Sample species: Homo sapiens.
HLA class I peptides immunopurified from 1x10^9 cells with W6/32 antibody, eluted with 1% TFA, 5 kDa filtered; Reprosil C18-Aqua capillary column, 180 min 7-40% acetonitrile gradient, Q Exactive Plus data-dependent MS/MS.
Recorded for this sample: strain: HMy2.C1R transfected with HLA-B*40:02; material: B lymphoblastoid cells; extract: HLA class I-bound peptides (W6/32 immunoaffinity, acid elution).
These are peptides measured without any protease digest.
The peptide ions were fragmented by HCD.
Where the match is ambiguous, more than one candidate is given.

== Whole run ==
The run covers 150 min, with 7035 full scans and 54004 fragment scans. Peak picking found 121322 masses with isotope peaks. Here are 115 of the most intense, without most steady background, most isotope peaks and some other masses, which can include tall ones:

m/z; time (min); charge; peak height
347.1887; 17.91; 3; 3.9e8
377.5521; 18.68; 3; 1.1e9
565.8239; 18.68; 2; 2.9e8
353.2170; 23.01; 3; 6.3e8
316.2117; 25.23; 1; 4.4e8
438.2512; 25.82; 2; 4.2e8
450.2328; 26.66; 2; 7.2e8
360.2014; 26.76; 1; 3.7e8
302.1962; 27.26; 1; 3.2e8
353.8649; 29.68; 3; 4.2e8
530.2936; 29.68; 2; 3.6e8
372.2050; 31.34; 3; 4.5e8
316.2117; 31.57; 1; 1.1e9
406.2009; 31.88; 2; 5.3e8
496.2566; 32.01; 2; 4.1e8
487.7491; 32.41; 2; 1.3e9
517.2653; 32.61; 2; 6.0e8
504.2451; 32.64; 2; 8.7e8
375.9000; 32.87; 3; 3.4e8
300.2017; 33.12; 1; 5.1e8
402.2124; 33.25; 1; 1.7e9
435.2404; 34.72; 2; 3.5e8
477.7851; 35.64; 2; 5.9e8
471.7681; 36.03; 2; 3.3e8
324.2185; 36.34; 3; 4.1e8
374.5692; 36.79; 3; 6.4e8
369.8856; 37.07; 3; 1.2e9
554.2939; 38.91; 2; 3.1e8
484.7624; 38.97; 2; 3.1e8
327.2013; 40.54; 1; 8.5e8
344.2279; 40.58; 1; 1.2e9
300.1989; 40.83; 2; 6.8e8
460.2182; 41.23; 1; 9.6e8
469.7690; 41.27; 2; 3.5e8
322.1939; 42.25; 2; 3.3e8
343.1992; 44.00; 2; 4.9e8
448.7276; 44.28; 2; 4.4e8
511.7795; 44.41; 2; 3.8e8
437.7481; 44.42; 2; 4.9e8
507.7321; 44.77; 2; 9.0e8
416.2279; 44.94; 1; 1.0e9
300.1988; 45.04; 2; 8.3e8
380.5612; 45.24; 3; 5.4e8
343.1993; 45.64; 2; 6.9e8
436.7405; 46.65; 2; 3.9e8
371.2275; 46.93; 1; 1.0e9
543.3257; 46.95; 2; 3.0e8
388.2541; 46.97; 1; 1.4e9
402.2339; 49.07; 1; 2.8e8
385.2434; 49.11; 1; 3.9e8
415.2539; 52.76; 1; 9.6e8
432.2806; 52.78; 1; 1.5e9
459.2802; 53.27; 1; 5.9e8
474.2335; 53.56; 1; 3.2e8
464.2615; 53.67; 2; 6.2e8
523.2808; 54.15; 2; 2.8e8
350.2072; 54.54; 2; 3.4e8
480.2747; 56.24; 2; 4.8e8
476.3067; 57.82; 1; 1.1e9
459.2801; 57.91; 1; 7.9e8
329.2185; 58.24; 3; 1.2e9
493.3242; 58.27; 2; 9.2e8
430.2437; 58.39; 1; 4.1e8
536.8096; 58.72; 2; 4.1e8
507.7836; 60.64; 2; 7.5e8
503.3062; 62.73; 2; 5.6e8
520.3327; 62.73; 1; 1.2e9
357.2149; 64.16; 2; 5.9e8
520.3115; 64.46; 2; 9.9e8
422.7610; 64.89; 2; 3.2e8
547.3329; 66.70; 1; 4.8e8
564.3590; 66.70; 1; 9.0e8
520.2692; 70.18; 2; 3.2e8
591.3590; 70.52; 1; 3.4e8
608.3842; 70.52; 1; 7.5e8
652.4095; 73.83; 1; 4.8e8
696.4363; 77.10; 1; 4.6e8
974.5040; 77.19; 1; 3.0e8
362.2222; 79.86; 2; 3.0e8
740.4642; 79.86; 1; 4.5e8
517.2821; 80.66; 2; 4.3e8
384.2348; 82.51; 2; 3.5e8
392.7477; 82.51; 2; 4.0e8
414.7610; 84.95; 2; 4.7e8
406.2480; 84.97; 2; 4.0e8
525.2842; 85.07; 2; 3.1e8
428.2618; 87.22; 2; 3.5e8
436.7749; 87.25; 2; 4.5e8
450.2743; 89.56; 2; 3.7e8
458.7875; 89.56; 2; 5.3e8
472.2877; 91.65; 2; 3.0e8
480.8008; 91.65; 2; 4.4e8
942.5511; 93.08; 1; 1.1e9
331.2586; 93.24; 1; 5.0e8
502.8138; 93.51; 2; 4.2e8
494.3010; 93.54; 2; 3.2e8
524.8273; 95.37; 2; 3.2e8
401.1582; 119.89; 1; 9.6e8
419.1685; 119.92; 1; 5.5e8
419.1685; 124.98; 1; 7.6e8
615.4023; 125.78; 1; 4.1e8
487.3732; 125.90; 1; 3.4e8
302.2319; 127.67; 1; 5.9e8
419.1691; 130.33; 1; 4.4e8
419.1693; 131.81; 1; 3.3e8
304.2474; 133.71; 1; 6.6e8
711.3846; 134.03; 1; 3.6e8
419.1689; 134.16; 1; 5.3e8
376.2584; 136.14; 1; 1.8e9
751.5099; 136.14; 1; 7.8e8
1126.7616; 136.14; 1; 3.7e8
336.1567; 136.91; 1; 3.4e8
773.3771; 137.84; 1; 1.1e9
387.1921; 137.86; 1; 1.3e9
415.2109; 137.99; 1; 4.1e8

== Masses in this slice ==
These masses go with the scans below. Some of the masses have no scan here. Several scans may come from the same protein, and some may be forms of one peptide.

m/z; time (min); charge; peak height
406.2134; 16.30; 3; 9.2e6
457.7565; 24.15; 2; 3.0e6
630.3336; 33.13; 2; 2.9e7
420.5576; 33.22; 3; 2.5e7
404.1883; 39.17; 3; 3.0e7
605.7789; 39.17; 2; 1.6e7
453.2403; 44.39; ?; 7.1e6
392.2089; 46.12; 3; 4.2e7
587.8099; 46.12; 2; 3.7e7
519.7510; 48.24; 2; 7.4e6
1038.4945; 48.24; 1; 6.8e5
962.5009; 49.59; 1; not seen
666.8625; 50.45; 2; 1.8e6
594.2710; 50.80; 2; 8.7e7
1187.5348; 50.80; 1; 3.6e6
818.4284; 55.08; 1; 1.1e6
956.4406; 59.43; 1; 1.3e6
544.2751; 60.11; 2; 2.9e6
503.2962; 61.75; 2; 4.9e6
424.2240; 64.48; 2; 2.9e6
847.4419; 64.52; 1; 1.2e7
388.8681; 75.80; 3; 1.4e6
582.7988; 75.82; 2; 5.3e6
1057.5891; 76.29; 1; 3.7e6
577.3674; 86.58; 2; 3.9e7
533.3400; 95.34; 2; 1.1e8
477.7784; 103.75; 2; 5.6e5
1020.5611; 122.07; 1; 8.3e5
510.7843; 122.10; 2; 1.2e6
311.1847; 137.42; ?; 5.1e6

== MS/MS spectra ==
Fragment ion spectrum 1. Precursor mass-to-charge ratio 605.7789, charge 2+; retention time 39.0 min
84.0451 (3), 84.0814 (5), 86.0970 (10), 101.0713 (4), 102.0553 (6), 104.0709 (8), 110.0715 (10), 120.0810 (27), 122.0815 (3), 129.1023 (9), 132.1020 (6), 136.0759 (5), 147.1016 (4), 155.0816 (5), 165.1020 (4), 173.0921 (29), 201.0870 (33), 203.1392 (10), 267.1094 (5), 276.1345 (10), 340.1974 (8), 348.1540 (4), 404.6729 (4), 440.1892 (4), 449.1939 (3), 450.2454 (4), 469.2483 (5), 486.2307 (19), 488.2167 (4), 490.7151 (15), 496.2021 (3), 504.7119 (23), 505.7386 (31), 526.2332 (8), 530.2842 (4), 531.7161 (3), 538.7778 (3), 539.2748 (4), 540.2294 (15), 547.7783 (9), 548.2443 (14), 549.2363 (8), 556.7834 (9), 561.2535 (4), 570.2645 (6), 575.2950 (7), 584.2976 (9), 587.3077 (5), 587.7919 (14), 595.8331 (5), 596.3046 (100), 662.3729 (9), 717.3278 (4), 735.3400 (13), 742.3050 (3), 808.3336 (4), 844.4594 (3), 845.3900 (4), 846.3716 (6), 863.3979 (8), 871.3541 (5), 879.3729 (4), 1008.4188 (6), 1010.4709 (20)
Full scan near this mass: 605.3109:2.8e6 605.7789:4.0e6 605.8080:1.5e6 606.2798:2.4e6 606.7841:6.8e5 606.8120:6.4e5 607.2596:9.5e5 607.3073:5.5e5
Fragment annotation: y_1 132.1020; y_2 203.1392; y_3 340.1974; y_6 735.3400; y_7 863.3979; y_8 1010.4709; y_8^2 505.7386; y_9^2 570.2645; b_2 201.0870; b_3 348.1540; b_6 742.3050; b_7 871.3541; b_8 1008.4188; b_8^2 504.7119; b_9^2 540.2294; y_6-18 717.3278; y_7-18 845.3900; y_7-17 846.3716; y_9-18^2 561.2535; b_8-17^2 496.2021; b_9-17^2 531.7161; a_2 173.0921; int(EH) 267.1094; int(FQ) 276.1345; imm. E-18 84.0451; imm. L/I 86.0970; imm. Q 101.0713; imm. E 102.0553; imm. H 110.0715; imm. F 120.0810
Suggested sequence: AEFQEHEHAL (prob. 99%)
Protein: RNA-binding protein 28 (RBM28, Q9NW13)

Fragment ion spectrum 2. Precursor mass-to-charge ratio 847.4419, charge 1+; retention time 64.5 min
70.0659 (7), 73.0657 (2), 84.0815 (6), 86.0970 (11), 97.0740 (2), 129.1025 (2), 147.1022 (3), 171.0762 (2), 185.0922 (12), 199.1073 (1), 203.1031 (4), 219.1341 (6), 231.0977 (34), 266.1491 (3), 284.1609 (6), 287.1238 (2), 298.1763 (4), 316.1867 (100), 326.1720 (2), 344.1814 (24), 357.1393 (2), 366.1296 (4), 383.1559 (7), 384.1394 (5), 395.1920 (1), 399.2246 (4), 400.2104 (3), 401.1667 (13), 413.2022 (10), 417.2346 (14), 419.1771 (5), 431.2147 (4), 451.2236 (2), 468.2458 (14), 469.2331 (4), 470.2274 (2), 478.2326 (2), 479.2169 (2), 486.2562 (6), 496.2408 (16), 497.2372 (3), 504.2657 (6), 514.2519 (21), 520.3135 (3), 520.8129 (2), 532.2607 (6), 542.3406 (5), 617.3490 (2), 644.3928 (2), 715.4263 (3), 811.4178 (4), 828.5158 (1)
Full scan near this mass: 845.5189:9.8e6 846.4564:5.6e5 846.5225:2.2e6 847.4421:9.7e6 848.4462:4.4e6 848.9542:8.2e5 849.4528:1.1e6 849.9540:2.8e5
Fragment annotation: y_2 219.1341; y_3 316.1867; y_4 417.2346; y_5 504.2657; y_6 617.3490; b_2 231.0977; b_3 344.1814; b_4 431.2147; b_5 532.2607; y_3-18 298.1763; y_4-18 399.2246; y_5-18 486.2562; b_4-18 413.2022; b_5-18 514.2519; a_2 203.1031; int(PS) 185.0922; int(TP) 199.1073; imm. P 70.0659; imm. L/I 86.0970
Suggested sequence: TEISTPSL (prob. 99%)
Protein: TLR adapter interacting with SLC15A4 on the lysosome (TASL, Q9HAI6)

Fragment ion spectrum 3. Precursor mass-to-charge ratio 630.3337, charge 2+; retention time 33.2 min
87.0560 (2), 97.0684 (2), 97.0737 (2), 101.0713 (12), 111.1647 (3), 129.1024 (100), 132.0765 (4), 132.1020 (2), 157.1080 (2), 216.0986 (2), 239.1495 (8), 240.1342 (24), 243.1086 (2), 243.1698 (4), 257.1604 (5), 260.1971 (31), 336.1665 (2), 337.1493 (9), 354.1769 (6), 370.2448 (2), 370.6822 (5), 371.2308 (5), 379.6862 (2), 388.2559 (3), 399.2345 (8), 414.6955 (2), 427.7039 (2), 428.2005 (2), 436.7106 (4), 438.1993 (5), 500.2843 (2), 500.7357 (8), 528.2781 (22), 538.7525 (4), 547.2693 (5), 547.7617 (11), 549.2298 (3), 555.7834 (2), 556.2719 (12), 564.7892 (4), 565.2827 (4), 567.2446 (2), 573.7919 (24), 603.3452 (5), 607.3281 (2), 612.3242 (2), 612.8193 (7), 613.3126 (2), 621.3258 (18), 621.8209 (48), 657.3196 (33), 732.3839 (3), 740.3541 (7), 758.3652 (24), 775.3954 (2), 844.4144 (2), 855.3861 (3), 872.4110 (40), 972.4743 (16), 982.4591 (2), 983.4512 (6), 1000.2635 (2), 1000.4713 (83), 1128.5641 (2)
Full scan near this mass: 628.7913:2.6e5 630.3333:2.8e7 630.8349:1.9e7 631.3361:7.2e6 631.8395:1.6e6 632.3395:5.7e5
Fragment annotation: y_1 132.1020; y_2 260.1971; y_3 388.2559; y_5 603.3452; y_6 732.3839; b_3 399.2345; b_4 528.2781; b_5 657.3196; b_6 758.3652; b_6^2 379.6862; b_7 872.4110; b_7^2 436.7106; b_8 1000.4713; b_8^2 500.7357; b_9 1128.5641; b_9^2 564.7892; y_2-17 243.1698; y_3-18 370.2448; y_3-17 371.2308; b_6-18 740.3541; b_6-18^2 370.6822; b_7-17 855.3861; b_7-18^2 427.7039; b_7-17^2 428.2005; b_8-18 982.4591; b_8-17 983.4512; b_9-18^2 555.7834; b_9-17^2 556.2719; a_4 500.2843; a_7 844.4144; a_8 972.4743; precursor-18^2 621.3258; precursor-17^2 621.8209; int(TN) 216.0986; int(NQ) 243.1086; int(QK) 257.1604; imm. N 87.0560; imm. Q 101.0713
Suggested sequence: RELEETNQKL (prob. 99%)
Protein: Cerebellar degeneration-related protein 2 (CDR2, Q01850)

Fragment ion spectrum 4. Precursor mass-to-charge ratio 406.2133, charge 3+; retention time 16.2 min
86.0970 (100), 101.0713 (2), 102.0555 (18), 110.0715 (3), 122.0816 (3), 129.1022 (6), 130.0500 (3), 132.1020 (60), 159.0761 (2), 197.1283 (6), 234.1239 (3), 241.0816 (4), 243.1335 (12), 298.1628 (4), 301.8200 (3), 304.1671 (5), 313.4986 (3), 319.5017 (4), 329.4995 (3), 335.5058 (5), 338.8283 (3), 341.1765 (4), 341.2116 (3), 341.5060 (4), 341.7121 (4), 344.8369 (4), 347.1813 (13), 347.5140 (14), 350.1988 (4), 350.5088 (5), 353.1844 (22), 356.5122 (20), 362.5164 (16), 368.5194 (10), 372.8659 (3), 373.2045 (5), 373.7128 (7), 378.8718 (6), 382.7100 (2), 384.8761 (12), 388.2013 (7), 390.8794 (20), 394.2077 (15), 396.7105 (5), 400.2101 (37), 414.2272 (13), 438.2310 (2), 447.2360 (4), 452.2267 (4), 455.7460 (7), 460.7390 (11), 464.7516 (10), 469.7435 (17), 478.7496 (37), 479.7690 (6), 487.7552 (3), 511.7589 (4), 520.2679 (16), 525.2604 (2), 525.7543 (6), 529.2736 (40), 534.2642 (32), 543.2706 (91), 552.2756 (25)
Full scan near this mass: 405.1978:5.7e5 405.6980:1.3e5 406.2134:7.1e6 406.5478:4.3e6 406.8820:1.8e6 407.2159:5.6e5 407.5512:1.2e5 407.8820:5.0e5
Fragment annotation: y_1 132.1020; b_5^2 350.1988; b_6^2 414.2272; b_7^2 478.7496; b_8^2 543.2706; y_2-18 243.1335; b_2-18 241.0816; b_7-18^2 469.7435; b_8-18^2 534.2642; a_1 102.0555; precursor-18^3 400.2101; imm. L/I 86.0970; imm. Q 101.0713
Suggested sequence: EERRKQEEL (prob. 45%); alternatively EERKRQEEL (prob. 45%)
Protein: GRB10-interacting GYF protein 2 (GIGYF2, Q6Y7W6), if the peptide is right

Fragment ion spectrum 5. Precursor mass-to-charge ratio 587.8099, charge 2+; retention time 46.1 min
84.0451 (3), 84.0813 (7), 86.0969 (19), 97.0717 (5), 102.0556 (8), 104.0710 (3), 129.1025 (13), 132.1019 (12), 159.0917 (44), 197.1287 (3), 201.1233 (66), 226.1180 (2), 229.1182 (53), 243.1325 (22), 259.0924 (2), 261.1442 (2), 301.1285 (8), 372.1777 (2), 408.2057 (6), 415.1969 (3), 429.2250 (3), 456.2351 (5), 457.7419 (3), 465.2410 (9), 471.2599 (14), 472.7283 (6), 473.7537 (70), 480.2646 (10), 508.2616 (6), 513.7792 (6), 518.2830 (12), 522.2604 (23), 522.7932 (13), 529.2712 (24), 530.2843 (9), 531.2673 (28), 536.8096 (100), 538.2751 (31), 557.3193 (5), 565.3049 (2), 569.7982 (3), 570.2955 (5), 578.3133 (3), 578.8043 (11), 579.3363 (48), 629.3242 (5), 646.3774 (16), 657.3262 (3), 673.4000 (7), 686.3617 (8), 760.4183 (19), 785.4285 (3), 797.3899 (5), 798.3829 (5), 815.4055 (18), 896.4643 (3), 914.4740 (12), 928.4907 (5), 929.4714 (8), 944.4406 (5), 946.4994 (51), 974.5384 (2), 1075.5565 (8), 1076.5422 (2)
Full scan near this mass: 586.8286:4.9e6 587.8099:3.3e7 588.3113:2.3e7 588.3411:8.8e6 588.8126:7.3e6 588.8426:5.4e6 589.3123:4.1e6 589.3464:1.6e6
Fragment annotation: y_1 132.1019; y_2 261.1442; y_4 518.2830; y_5 646.3774; y_6 760.4183; y_7 946.4994; y_7^2 473.7537; y_8^2 538.2751; b_2 229.1182; b_3 415.1969; b_6 785.4285; b_7 914.4740; b_7^2 457.7419; b_8^2 522.2604; y_2-18 243.1325; y_3-18 372.1777; y_7-18 928.4907; y_7-17 929.4714; y_7-17^2 465.2410; y_8-18^2 529.2712; b_7-18 896.4643; a_2 201.1233; precursor-18^2 578.8043; int(EE) 259.0924; int(WN) 301.1285; int(WNK) 429.2250; int(WNKK) 557.3193; imm. E-18 84.0451; imm. K-17 84.0813; imm. L/I 86.0969; imm. E 102.0556; imm. W 159.0917
Suggested sequence: VEWNKKEEL (prob. 99%)
Protein: eIF5-mimic protein 2 (BZW1, Q7L1Q6) (or a close relative)

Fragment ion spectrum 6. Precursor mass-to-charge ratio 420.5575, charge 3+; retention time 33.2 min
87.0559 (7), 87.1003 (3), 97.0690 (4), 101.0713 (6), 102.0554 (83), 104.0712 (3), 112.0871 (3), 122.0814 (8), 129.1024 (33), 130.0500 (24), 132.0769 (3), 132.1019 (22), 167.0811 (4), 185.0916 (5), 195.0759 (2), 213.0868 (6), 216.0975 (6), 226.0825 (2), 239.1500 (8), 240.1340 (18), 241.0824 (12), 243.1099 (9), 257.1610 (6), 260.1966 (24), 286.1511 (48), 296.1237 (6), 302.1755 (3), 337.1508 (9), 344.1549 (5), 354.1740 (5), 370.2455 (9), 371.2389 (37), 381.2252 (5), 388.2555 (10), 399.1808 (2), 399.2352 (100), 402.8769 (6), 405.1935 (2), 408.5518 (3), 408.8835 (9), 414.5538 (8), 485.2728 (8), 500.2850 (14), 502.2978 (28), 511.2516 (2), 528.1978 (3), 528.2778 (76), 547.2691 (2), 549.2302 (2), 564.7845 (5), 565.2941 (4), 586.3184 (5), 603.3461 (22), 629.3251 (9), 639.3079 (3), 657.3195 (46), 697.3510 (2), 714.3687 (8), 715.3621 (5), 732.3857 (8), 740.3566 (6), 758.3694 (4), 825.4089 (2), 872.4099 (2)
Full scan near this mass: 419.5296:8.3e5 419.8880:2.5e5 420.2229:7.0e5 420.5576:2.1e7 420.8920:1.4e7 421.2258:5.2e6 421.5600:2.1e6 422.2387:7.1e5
Same neutral mass as scan 3, at another charge and at about the same time. Recurring here: scan 3's b_6, b_7, b_9^2, y_1, y_2, y_3, y_5 and y_6.
Fragment annotation: y_1 132.1019; y_2 260.1966; y_3 388.2555; y_4 502.2978; y_5 603.3461; y_5^2 302.1755; y_6 732.3857; b_2 286.1511; b_3 399.2352; b_4 528.2778; b_5 657.3195; b_6 758.3694; b_7 872.4099; b_9^2 564.7845; y_3-18 370.2455; y_4-17 485.2728; y_5-17 586.3184; y_6-17 715.3621; b_3-18 381.2252; b_4-17 511.2516; b_5-18 639.3079; b_6-18 740.3566; a_3 371.2389; a_4 500.2850; a_5 629.3251; precursor-18^3 414.5538; int(TN) 216.0975; int(NQ) 243.1099; int(QK) 257.1610; int(TNQ) 344.1549; imm. N 87.0559; imm. Q 101.0713; imm. E 102.0554; imm. R-17 112.0871
Suggested sequence: RELEETNQKL (prob. 99%)
Protein: Cerebellar degeneration-related protein 2 (CDR2, Q01850)

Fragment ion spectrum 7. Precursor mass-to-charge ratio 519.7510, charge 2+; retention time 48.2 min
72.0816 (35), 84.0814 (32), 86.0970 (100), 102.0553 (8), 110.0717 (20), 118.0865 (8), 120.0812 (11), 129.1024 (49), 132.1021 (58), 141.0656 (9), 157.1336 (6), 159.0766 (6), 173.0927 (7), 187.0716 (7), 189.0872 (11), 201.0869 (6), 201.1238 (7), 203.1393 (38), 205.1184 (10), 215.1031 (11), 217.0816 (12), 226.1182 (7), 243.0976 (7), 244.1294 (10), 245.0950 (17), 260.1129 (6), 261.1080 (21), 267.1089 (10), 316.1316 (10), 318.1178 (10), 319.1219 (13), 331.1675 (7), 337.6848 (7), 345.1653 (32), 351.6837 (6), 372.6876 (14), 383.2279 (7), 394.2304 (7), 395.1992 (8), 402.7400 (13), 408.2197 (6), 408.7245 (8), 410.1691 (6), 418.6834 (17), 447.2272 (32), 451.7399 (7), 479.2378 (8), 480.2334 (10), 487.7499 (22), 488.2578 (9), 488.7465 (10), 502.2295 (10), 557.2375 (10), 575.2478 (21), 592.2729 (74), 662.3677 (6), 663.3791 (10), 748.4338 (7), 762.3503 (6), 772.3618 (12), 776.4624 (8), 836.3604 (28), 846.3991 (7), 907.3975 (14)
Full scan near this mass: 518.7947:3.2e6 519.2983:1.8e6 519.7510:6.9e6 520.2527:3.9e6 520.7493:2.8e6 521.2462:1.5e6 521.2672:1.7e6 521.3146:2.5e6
Fragment annotation: y_1 132.1021; y_2 203.1393; y_4 447.2272; b_2 244.1294; b_5 592.2729; b_6^2 345.1653; b_7 836.3604; b_7^2 418.6834; b_8 907.3975; y_4-64 383.2279; y_8-64 846.3991; b_2-18 226.1182; b_5-17 575.2478; b_7-64 772.3618; b_7-17^2 410.1691; precursor-64^2 487.7499; int(PM(+15.99)) 245.0950; int(PM(+15.99)A) 316.1316; imm. K-17 84.0814; imm. L/I 86.0970; imm. F 120.0812
Suggested sequence: KDFSNPM(+15.99)AL (prob. 99%)
Protein: Zinc finger protein 646 (ZNF646, O15015)

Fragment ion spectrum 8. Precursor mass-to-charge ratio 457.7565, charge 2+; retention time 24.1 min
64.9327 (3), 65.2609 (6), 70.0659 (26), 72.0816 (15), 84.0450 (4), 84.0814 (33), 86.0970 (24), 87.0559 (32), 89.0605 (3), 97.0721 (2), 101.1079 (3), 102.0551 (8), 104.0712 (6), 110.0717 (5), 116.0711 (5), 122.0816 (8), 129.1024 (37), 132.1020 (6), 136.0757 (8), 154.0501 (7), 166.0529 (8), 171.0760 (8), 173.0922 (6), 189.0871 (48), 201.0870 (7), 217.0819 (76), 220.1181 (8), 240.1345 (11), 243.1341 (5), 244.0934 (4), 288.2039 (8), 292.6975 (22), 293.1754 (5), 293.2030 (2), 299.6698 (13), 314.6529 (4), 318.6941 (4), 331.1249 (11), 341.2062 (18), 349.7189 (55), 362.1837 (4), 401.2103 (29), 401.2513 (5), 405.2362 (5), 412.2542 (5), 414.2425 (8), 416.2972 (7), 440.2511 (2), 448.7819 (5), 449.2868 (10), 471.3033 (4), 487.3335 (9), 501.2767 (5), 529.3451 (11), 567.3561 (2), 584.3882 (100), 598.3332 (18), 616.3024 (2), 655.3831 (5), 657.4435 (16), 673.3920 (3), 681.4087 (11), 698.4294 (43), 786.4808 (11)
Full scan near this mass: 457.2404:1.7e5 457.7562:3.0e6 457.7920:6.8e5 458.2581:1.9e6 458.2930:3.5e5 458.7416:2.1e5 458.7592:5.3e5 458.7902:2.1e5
Fragment annotation: y_1 132.1020; y_2 288.2039; y_3 416.2972; y_4 487.3335; y_5 584.3882; y_5^2 292.6975; y_6 698.4294; y_6^2 349.7189; y_7^2 414.2425; b_2 217.0819; b_3 331.1249; y_5-17 567.3561; y_6-17 681.4087; y_6-17^2 341.2062; y_7-18^2 405.2362; a_2 189.0871; int(EN) 244.0934; imm. P 70.0659; imm. E-18 84.0450; imm. K-17 84.0814; imm. L/I 86.0970; imm. N 87.0559; imm. K 101.1079; imm. E 102.0551
Suggested sequence: SENPAKRL (prob. 99%)
Protein: 18S rRNA (guanine-N(7))-methyltransferase (BUD23, O43709)

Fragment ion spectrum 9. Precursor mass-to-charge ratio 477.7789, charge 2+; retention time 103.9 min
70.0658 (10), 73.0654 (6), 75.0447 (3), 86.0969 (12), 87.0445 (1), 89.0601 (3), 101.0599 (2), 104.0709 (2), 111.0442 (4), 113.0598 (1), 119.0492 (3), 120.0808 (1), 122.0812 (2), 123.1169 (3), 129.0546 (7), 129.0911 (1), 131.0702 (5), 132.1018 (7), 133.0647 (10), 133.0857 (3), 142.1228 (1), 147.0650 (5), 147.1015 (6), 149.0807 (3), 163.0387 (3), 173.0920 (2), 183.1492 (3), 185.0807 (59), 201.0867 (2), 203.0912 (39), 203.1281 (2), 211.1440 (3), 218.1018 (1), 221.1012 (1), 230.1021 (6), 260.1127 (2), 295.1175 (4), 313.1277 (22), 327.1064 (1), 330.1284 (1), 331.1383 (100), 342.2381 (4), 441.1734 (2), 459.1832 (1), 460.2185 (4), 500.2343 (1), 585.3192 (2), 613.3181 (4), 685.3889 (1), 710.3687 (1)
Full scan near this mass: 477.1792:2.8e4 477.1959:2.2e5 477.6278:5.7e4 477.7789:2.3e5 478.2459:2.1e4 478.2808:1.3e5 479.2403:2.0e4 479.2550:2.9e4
Fragment annotation: y_1 132.1018; y_3 342.2381; b_2 201.0867; b_3 330.1284; b_5 500.2343; b_6 613.3181; b_7 710.3687; a_2 173.0920; a_6 585.3192; imm. P 70.0658; imm. L/I 86.0969
Suggested sequence: AEELGLPIL (prob. 90%)
Protein: 3-ketoacyl-CoA thiolase, peroxisomal (ACAA1, P09110)

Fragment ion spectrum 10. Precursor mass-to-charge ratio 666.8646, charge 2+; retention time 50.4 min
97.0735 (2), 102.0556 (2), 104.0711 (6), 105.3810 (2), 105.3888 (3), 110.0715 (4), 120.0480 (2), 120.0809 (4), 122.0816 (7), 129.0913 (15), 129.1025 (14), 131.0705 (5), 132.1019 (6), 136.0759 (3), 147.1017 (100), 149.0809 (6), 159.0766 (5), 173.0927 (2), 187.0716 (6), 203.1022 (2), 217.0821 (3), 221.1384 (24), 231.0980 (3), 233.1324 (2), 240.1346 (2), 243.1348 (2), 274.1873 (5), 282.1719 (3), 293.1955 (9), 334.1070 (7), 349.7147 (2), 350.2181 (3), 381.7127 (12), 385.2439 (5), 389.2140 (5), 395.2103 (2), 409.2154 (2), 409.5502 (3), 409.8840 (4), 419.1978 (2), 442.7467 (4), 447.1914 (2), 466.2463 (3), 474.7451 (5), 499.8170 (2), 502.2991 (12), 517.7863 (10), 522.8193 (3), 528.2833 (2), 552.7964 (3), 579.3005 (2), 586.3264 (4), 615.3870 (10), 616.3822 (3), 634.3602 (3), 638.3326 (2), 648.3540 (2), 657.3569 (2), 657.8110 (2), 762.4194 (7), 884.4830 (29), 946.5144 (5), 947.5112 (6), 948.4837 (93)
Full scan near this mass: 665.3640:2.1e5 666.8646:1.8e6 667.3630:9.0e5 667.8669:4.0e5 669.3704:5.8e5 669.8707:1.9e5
Fragment annotation: none made
Suggested sequence: none found

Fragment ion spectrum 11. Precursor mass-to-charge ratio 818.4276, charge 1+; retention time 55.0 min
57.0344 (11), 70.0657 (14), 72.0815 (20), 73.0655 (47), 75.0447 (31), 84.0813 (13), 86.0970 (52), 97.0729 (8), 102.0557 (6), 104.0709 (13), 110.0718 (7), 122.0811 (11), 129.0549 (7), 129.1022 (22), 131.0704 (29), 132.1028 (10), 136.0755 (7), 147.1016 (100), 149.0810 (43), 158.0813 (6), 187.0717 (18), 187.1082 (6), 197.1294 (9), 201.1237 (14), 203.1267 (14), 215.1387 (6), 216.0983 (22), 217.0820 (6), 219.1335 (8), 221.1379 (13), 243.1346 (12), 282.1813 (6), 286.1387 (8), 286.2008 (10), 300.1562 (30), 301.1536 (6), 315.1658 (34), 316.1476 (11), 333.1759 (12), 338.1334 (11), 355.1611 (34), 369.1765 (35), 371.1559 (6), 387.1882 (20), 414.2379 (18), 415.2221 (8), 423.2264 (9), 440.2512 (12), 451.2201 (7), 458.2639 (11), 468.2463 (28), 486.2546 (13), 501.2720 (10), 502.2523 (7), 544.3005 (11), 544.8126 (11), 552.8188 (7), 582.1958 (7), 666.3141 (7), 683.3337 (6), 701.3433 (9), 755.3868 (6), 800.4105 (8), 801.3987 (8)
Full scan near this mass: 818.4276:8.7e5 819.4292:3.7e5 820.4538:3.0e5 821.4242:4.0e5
Fragment annotation: y_1 132.1028; y_2 219.1335; y_4 333.1759; b_2 187.0717; b_3 286.1387; b_4 387.1882; b_5 486.2546; y_2-18 201.1237; y_4-18 315.1658; y_5-18 414.2379; b_4-18 369.1765; b_5-18 468.2463; precursor-18 800.4105; precursor-17 801.3987; imm. V 72.0815; imm. L/I 86.0970; imm. E 102.0557
Suggested sequence: GEVTVGGSI (prob. 90%); alternatively SPTTVNSL (prob. 5%)
Protein: Myosin-binding protein C, cardiac-type (MYBPC3, Q14896)

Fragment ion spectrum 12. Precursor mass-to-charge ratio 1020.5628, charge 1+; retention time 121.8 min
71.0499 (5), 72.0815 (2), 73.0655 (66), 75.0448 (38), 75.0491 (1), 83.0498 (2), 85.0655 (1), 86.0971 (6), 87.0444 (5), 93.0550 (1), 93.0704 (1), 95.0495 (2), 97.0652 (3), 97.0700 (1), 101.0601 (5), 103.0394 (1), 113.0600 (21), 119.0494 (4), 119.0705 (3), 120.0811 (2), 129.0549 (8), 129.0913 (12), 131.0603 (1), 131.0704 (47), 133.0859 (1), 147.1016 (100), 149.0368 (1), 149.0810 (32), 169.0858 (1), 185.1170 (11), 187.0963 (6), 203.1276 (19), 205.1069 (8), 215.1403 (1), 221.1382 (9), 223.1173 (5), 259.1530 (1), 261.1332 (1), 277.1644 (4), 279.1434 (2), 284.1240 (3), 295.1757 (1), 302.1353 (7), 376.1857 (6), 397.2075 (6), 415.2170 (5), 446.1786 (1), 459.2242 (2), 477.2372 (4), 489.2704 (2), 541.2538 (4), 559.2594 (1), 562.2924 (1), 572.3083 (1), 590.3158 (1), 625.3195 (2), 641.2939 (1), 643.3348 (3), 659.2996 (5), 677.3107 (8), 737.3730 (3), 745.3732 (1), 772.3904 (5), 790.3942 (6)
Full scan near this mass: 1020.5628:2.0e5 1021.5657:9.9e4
Fragment annotation: b_3 302.1353; b_4 415.2170; b_6 677.3107; b_7 790.3942; b_4-18 397.2075; b_6-18 659.2996; b_7-18 772.3904; imm. V 72.0815; imm. L/I 86.0971; imm. F 120.0811
Suggested sequence: AETLFDILV (prob. 90%)
Protein: eIF5-mimic protein 2 (BZW1, Q7L1Q6)

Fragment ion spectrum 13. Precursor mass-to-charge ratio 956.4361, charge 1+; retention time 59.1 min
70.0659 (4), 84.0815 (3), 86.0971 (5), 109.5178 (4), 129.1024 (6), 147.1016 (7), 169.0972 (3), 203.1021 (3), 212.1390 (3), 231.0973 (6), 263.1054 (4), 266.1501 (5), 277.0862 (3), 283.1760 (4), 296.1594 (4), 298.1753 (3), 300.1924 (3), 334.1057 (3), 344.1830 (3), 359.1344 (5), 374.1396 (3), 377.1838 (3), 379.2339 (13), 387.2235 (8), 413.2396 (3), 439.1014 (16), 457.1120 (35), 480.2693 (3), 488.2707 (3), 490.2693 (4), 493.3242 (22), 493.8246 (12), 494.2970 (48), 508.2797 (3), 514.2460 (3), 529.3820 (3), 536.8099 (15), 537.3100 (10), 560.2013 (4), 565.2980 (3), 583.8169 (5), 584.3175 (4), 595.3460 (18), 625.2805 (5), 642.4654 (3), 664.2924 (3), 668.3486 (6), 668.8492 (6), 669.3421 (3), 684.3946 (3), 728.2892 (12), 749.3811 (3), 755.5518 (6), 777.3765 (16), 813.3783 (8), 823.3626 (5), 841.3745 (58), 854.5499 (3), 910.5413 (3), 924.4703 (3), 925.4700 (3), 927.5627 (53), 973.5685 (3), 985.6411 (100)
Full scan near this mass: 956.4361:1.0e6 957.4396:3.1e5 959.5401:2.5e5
Fragment annotation: y_3 300.1924; y_5 494.2970; b_3 334.1057; b_5 560.2013; b_7 728.2892; b_8 841.3745; y_4-18 379.2339; b_7-64 664.2924; b_8-64 777.3765; b_8-18 823.3626; a_8 813.3783; int(PPA) 266.1501; int(M(+15.99)EP) 374.1396; imm. P 70.0659; imm. L/I 86.0971
Suggested sequence: GEM(+15.99)EPPALP (prob. 99%)
Protein: Telomere length regulation protein TEL2 homolog (TELO2, Q9Y4R8)

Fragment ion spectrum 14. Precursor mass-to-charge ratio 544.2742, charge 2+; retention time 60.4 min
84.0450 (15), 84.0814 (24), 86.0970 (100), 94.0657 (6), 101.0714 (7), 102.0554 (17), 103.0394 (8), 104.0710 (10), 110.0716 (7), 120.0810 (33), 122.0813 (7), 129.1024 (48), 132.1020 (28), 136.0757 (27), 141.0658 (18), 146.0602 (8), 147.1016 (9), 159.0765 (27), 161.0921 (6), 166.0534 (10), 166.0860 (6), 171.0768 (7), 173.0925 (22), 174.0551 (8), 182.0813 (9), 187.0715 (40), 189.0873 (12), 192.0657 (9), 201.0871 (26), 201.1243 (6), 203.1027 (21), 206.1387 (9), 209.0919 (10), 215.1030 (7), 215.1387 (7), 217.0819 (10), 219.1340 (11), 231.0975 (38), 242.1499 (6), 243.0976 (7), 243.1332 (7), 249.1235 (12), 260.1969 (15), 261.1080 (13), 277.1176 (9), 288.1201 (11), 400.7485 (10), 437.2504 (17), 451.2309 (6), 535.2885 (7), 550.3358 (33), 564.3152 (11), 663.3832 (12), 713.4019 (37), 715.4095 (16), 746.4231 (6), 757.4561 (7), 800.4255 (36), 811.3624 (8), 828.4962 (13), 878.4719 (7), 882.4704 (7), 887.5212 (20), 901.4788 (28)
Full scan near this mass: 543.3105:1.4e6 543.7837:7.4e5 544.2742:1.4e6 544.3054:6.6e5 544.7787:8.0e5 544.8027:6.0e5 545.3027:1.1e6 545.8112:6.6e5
Fragment annotation: y_1 182.0813; y_3 437.2504; y_4 550.3358; y_5 713.4019; y_6 800.4255; y_7 901.4788; b_2 187.0715; b_3 288.1201; a_2 159.0765; imm. E-18 84.0450; imm. L/I 86.0970; imm. E 102.0554; imm. Y 136.0757
Suggested sequence: GETSYIRVY (prob. 99%)
Protein: Serine/arginine-rich splicing factor 9 (SRSF9, Q13242)

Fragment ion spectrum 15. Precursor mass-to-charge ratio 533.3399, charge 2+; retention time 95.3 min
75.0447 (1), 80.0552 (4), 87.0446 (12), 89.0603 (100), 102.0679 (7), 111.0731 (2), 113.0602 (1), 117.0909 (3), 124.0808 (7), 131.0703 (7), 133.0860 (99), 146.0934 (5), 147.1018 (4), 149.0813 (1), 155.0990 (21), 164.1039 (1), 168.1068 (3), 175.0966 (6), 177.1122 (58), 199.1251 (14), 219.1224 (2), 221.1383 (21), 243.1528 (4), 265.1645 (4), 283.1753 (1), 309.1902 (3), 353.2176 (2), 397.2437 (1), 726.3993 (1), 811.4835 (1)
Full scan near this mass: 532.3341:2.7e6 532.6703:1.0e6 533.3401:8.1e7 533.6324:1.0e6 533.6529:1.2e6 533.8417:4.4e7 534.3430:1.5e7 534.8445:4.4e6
Fragment annotation: none made
Suggested sequence: unknown

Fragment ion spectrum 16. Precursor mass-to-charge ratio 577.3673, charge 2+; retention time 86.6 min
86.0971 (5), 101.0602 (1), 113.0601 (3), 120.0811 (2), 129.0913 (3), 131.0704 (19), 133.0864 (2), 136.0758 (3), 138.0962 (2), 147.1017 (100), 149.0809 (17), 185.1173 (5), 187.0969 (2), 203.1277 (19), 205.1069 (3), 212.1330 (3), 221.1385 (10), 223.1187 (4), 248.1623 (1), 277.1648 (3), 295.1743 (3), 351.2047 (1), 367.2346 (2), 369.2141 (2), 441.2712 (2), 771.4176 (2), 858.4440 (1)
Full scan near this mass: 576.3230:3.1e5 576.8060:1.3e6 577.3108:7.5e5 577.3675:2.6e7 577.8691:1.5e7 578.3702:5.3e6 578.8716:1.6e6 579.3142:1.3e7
Fragment annotation: none made
Suggested sequence: none found

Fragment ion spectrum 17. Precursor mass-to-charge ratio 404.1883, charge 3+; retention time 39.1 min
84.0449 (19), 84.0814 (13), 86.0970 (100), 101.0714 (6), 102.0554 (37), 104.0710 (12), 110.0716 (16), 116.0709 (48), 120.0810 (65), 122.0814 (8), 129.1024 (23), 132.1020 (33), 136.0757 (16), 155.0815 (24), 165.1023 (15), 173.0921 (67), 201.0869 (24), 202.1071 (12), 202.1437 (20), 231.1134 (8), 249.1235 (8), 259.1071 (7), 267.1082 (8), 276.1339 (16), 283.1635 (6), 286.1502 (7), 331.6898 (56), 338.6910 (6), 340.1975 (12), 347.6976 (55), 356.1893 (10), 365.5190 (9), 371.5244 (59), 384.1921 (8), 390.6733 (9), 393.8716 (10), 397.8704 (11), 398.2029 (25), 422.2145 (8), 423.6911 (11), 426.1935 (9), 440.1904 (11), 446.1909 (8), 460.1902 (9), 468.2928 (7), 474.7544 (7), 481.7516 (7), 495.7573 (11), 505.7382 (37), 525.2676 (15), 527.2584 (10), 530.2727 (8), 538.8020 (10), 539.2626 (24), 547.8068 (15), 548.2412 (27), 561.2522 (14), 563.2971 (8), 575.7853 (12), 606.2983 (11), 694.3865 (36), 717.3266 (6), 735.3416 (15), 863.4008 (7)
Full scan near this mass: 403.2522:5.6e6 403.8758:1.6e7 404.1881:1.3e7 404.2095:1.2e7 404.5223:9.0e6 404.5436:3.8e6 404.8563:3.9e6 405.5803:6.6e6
The same neutral mass as scan 1, at another charge and at about the same time. The peaks in common include that scan's b_2, y_1, y_3, y_6, y_7 and y_8^2.
Fragment annotation: y_1 132.1020; y_3 340.1975; y_5 606.2983; y_6 735.3416; y_7 863.4008; y_8^2 505.7382; b_2 201.0869; y_6-18 717.3266; y_7-17^2 423.6911; y_9-18^2 561.2522; a_2 173.0921; imm. E-18 84.0449; imm. L/I 86.0970; imm. Q 101.0714; imm. E 102.0554; imm. H 110.0716; imm. F 120.0810
Suggested sequence: AEFQEHEHAL (prob. 99%)
Protein: RNA-binding protein 28 (RBM28, Q9NW13)

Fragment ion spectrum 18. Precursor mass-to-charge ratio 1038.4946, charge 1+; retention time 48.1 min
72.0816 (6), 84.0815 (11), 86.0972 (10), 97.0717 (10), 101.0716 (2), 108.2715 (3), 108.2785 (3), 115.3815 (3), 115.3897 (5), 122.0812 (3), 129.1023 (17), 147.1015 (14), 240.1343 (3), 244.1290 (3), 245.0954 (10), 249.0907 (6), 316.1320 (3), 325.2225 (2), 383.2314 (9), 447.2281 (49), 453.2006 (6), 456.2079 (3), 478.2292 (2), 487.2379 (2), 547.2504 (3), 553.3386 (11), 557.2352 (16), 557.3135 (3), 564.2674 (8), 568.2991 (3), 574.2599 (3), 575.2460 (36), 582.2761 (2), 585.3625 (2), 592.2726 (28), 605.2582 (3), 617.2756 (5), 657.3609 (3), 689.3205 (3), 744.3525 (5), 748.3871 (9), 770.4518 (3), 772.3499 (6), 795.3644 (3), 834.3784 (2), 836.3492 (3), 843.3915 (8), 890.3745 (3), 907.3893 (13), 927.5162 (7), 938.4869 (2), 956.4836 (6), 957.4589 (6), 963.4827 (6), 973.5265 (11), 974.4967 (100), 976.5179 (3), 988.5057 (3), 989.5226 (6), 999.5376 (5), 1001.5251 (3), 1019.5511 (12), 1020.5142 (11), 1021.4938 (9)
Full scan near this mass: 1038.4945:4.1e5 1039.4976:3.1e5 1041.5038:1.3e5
Same neutral mass as scan 7, in a different charge state and at about the same time. The peaks in common include scan 7's b_2, b_5, b_7, b_8 and y_4.
Fragment annotation: y_4 447.2281; y_7 795.3644; b_2 244.1290; b_4 478.2292; b_5 592.2726; b_6 689.3205; b_7 836.3492; b_8 907.3893; b_5-18 574.2599; b_5-17 575.2460; b_8-64 843.3915; b_8-17 890.3745; precursor-64 974.4967; int(PM(+15.99)A) 316.1320; imm. K-17 84.0815; imm. L/I 86.0972
Suggested sequence: KDFSNPM(+15.99)AL (prob. 99%)
Protein: Zinc finger protein 646 (ZNF646, O15015)

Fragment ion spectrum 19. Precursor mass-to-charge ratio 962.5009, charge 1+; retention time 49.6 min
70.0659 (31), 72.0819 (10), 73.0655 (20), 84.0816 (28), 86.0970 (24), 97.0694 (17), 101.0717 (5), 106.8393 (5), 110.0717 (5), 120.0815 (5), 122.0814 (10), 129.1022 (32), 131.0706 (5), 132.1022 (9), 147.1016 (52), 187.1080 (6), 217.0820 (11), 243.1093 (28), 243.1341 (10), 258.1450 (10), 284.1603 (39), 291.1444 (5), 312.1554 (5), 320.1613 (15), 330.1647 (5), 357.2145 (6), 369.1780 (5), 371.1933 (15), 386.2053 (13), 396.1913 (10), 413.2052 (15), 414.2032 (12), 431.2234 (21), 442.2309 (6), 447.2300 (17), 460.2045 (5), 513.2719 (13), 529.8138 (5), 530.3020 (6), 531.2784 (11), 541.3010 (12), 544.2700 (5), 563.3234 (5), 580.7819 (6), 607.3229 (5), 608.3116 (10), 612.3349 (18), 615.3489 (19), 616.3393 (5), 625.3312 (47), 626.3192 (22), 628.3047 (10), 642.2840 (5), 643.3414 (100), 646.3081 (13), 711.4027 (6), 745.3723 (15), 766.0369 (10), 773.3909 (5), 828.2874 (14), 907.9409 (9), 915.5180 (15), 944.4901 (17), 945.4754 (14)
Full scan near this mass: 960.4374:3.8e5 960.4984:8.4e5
Fragment annotation: y_3 320.1613; b_2 258.1450; b_3 386.2053; b_5 544.2700; b_6 643.3414; b_6-18 625.3312; b_6-17 626.3192; a_6 615.3489; precursor-18 944.4901; precursor-17 945.4754; imm. P 70.0659; imm. V 72.0819; imm. K-17 84.0816; imm. Q 101.0717; imm. F 120.0815
Suggested sequence: KEQGTVPGF (prob. 90%)
Protein: E3 ubiquitin-protein ligase listerin (LTN1, O94822)

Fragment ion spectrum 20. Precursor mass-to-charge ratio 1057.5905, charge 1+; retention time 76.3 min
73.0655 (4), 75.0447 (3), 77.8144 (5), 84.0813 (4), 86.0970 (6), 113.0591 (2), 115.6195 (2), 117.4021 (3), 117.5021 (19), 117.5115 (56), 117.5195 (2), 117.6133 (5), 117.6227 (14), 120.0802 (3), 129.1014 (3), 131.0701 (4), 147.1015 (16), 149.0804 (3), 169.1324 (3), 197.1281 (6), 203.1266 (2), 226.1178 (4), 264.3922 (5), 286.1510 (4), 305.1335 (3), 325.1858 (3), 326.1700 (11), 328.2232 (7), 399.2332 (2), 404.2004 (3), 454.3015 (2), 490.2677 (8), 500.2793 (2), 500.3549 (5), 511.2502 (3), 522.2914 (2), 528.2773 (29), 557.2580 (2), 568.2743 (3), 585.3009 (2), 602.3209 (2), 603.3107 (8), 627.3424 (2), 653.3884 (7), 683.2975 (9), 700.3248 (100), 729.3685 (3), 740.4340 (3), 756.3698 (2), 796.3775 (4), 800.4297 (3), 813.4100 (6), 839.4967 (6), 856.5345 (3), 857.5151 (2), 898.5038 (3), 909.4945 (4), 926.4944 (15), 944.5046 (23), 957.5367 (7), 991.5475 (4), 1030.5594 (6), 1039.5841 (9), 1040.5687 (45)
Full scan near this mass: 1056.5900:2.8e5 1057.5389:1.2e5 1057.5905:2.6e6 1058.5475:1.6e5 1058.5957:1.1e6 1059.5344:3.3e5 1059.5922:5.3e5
Fragment annotation: b_2 286.1510; b_3 399.2332; b_4 528.2773; b_5 585.3009; b_6 700.3248; b_7 813.4100; b_8 926.4944; b_4-17 511.2502; b_5-17 568.2743; b_6-17 683.2975; b_7-17 796.3775; a_4 500.2793; a_8 898.5038; precursor-18 1039.5841; precursor-17 1040.5687; imm. L/I 86.0970
Suggested sequence: REIEGDLLL (prob. 99%)
Protein: 18S rRNA (guanine-N(7))-methyltransferase (BUD23, O43709)

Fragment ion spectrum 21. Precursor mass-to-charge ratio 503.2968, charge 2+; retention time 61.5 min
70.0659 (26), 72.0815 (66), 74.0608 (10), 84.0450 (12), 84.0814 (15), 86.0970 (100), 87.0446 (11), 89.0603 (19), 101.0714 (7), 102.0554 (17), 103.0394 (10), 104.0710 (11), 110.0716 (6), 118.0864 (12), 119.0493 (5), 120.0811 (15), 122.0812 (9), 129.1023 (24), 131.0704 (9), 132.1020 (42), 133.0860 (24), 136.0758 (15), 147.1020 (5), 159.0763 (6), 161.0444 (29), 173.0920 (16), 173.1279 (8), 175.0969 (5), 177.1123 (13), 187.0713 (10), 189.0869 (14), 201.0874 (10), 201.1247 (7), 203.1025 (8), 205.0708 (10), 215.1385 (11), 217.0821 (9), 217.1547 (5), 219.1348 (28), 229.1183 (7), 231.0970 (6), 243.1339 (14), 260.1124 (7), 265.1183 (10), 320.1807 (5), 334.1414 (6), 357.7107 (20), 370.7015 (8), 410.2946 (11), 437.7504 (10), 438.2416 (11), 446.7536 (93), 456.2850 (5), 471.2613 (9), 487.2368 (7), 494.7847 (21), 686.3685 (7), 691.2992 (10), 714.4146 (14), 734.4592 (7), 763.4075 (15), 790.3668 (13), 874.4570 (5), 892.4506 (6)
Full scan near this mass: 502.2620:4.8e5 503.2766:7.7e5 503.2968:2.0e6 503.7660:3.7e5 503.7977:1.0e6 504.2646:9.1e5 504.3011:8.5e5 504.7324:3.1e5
Fragment annotation: y_1 132.1020; y_6 734.4592; b_7^2 437.7504; precursor-17^2 494.7847; imm. V 72.0815; imm. L/I 86.0970; imm. F 120.0811
Suggested sequence: RDIVFSRL (prob. 30%)
Protein: TLR adapter interacting with SLC15A4 on the lysosome (TASL, Q9HAI6), if the peptide is right

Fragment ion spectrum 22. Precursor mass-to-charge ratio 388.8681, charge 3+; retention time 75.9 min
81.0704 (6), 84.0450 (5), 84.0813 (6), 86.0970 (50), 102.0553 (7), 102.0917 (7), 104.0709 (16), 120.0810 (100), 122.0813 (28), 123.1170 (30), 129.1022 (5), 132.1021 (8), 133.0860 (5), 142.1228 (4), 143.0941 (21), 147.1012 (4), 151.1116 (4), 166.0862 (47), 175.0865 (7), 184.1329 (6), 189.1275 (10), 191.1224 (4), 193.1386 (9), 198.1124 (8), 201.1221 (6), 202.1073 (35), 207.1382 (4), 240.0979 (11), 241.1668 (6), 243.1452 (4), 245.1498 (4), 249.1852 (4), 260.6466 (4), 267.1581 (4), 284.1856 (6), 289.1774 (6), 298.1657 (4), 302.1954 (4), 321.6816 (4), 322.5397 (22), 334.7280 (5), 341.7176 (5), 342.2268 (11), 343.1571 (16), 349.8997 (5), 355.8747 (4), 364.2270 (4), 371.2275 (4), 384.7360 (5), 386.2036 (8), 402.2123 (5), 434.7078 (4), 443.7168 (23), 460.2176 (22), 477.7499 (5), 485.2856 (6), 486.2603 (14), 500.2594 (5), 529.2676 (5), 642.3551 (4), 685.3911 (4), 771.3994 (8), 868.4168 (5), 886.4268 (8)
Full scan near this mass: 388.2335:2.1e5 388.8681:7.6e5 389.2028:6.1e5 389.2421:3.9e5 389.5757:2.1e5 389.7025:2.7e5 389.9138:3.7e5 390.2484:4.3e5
Fragment annotation: y_1 166.0862; b_4 529.2676; b_5 642.3551; b_5^2 321.6816; b_6 771.3994; b_6^2 386.2036; b_7 886.4268; b_7^2 443.7168; b_8^2 500.2594; b_7-18 868.4168; b_7-18^2 434.7078; imm. E-18 84.0450; imm. K-17 84.0813; imm. L/I 86.0970; imm. E 102.0553; imm. F 120.0810
Suggested sequence: REKDLEDLF (prob. 99%)
Protein: Serine/arginine-rich splicing factor 9 (SRSF9, Q13242)

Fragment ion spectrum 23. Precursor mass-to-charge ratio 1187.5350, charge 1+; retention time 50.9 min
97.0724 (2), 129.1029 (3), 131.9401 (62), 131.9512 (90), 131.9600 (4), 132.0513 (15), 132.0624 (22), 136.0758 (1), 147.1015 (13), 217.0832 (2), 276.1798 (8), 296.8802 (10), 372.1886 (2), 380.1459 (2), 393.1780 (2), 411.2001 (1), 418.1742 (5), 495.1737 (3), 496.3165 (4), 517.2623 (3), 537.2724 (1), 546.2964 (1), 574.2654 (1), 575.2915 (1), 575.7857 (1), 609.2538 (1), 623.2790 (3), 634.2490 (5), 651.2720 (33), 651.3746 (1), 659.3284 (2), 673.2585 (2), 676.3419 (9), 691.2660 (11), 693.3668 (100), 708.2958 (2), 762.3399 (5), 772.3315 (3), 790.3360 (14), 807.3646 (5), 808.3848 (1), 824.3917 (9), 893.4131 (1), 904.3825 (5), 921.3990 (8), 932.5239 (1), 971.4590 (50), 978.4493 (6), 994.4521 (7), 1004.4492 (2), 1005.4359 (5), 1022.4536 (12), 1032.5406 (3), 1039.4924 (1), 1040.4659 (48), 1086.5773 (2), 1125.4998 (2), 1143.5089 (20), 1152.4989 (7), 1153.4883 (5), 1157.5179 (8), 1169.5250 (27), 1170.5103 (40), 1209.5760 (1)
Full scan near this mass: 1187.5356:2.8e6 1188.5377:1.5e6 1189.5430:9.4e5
Fragment annotation: y_5 537.2724; y_6 693.3668; y_7 808.3848; y_8 971.4590; b_2 217.0832; b_3 380.1459; b_4 495.1737; b_5 651.2720; b_6 708.2958; b_7 807.3646; b_8 921.3990; b_9 1022.4536; y_6-17 676.3419; b_5-17 634.2490; b_6-17 691.2660; b_7-17 790.3360; b_8-17 904.3825; b_9-18 1004.4492; b_9-17 1005.4359; a_5 623.2790; a_8 893.4131; precursor-18 1169.5250; precursor-17 1170.5103; int(GVNT) 372.1886; imm. Y 136.0758
Suggested sequence: SEYDRGVNTF (prob. 99%)
Protein: Proteasome subunit alpha type-5 (PSMA5, P28066)

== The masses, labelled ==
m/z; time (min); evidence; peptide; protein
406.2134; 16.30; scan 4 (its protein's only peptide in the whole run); EERRKQEEL (only a guess); GIGYF2, if the peptide is right (rests on one peptide)
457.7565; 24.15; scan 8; SENPAKRL; BUD23
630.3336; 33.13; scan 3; RELEETNQKL; CDR2
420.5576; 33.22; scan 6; RELEETNQKL; CDR2
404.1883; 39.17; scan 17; AEFQEHEHAL; RBM28
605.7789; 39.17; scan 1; AEFQEHEHAL; RBM28
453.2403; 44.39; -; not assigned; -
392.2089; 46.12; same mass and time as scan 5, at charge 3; VEWNKKEEL; BZW1 (or a close relative)
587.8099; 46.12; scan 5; VEWNKKEEL; BZW1 (or a close relative)
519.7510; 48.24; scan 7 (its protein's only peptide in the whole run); KDFSNPM(+15.99)AL; ZNF646 (rests on one peptide)
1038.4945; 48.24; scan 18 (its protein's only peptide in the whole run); KDFSNPM(+15.99)AL; ZNF646 (rests on one peptide)
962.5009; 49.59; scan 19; KEQGTVPGF; LTN1
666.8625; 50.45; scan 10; not assigned; -
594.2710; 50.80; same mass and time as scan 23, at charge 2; SEYDRGVNTF; PSMA5
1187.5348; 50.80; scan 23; SEYDRGVNTF; PSMA5
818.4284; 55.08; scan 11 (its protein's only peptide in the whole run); GEVTVGGSI; MYBPC3 (rests on one peptide)
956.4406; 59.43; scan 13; GEM(+15.99)EPPALP; TELO2
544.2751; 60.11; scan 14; GETSYIRVY; SRSF9
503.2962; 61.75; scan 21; RDIVFSRL (only a guess); TASL, if the peptide is right
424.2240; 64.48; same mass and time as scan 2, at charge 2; TEISTPSL; TASL
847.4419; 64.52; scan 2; TEISTPSL; TASL
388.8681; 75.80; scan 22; REKDLEDLF; SRSF9
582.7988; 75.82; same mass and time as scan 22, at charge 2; REKDLEDLF; SRSF9
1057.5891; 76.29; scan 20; REIEGDLLL; BUD23
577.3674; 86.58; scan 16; not assigned; -
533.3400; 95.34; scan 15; likely a PEG-type polymer or detergent, one of a series with steps of C2H4O; -
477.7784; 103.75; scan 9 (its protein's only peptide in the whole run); AEELGLPIL; ACAA1 (rests on one peptide)
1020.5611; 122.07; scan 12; AETLFDILV; BZW1
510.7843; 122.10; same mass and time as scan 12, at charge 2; AETLFDILV; BZW1
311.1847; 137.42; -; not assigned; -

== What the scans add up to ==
- Scans 5 and 12: 2 peptides of eIF5-mimic protein 2 (BZW1, Q7L1Q6). These scans cover residues 67-75 and 304-312 of its 419 residues. 1 of the peptides could also come from a close relative.
- Scans 8 and 20: 2 peptides of 18S rRNA (guanine-N(7))-methyltransferase (BUD23, O43709). These scans cover residues 94-102 and 135-142 of its 281 residues.
- Scans 14 and 22: 2 peptides of Serine/arginine-rich splicing factor 9 (SRSF9, Q13242). These scans cover residues 26-34 and 175-183 of its 221 residues.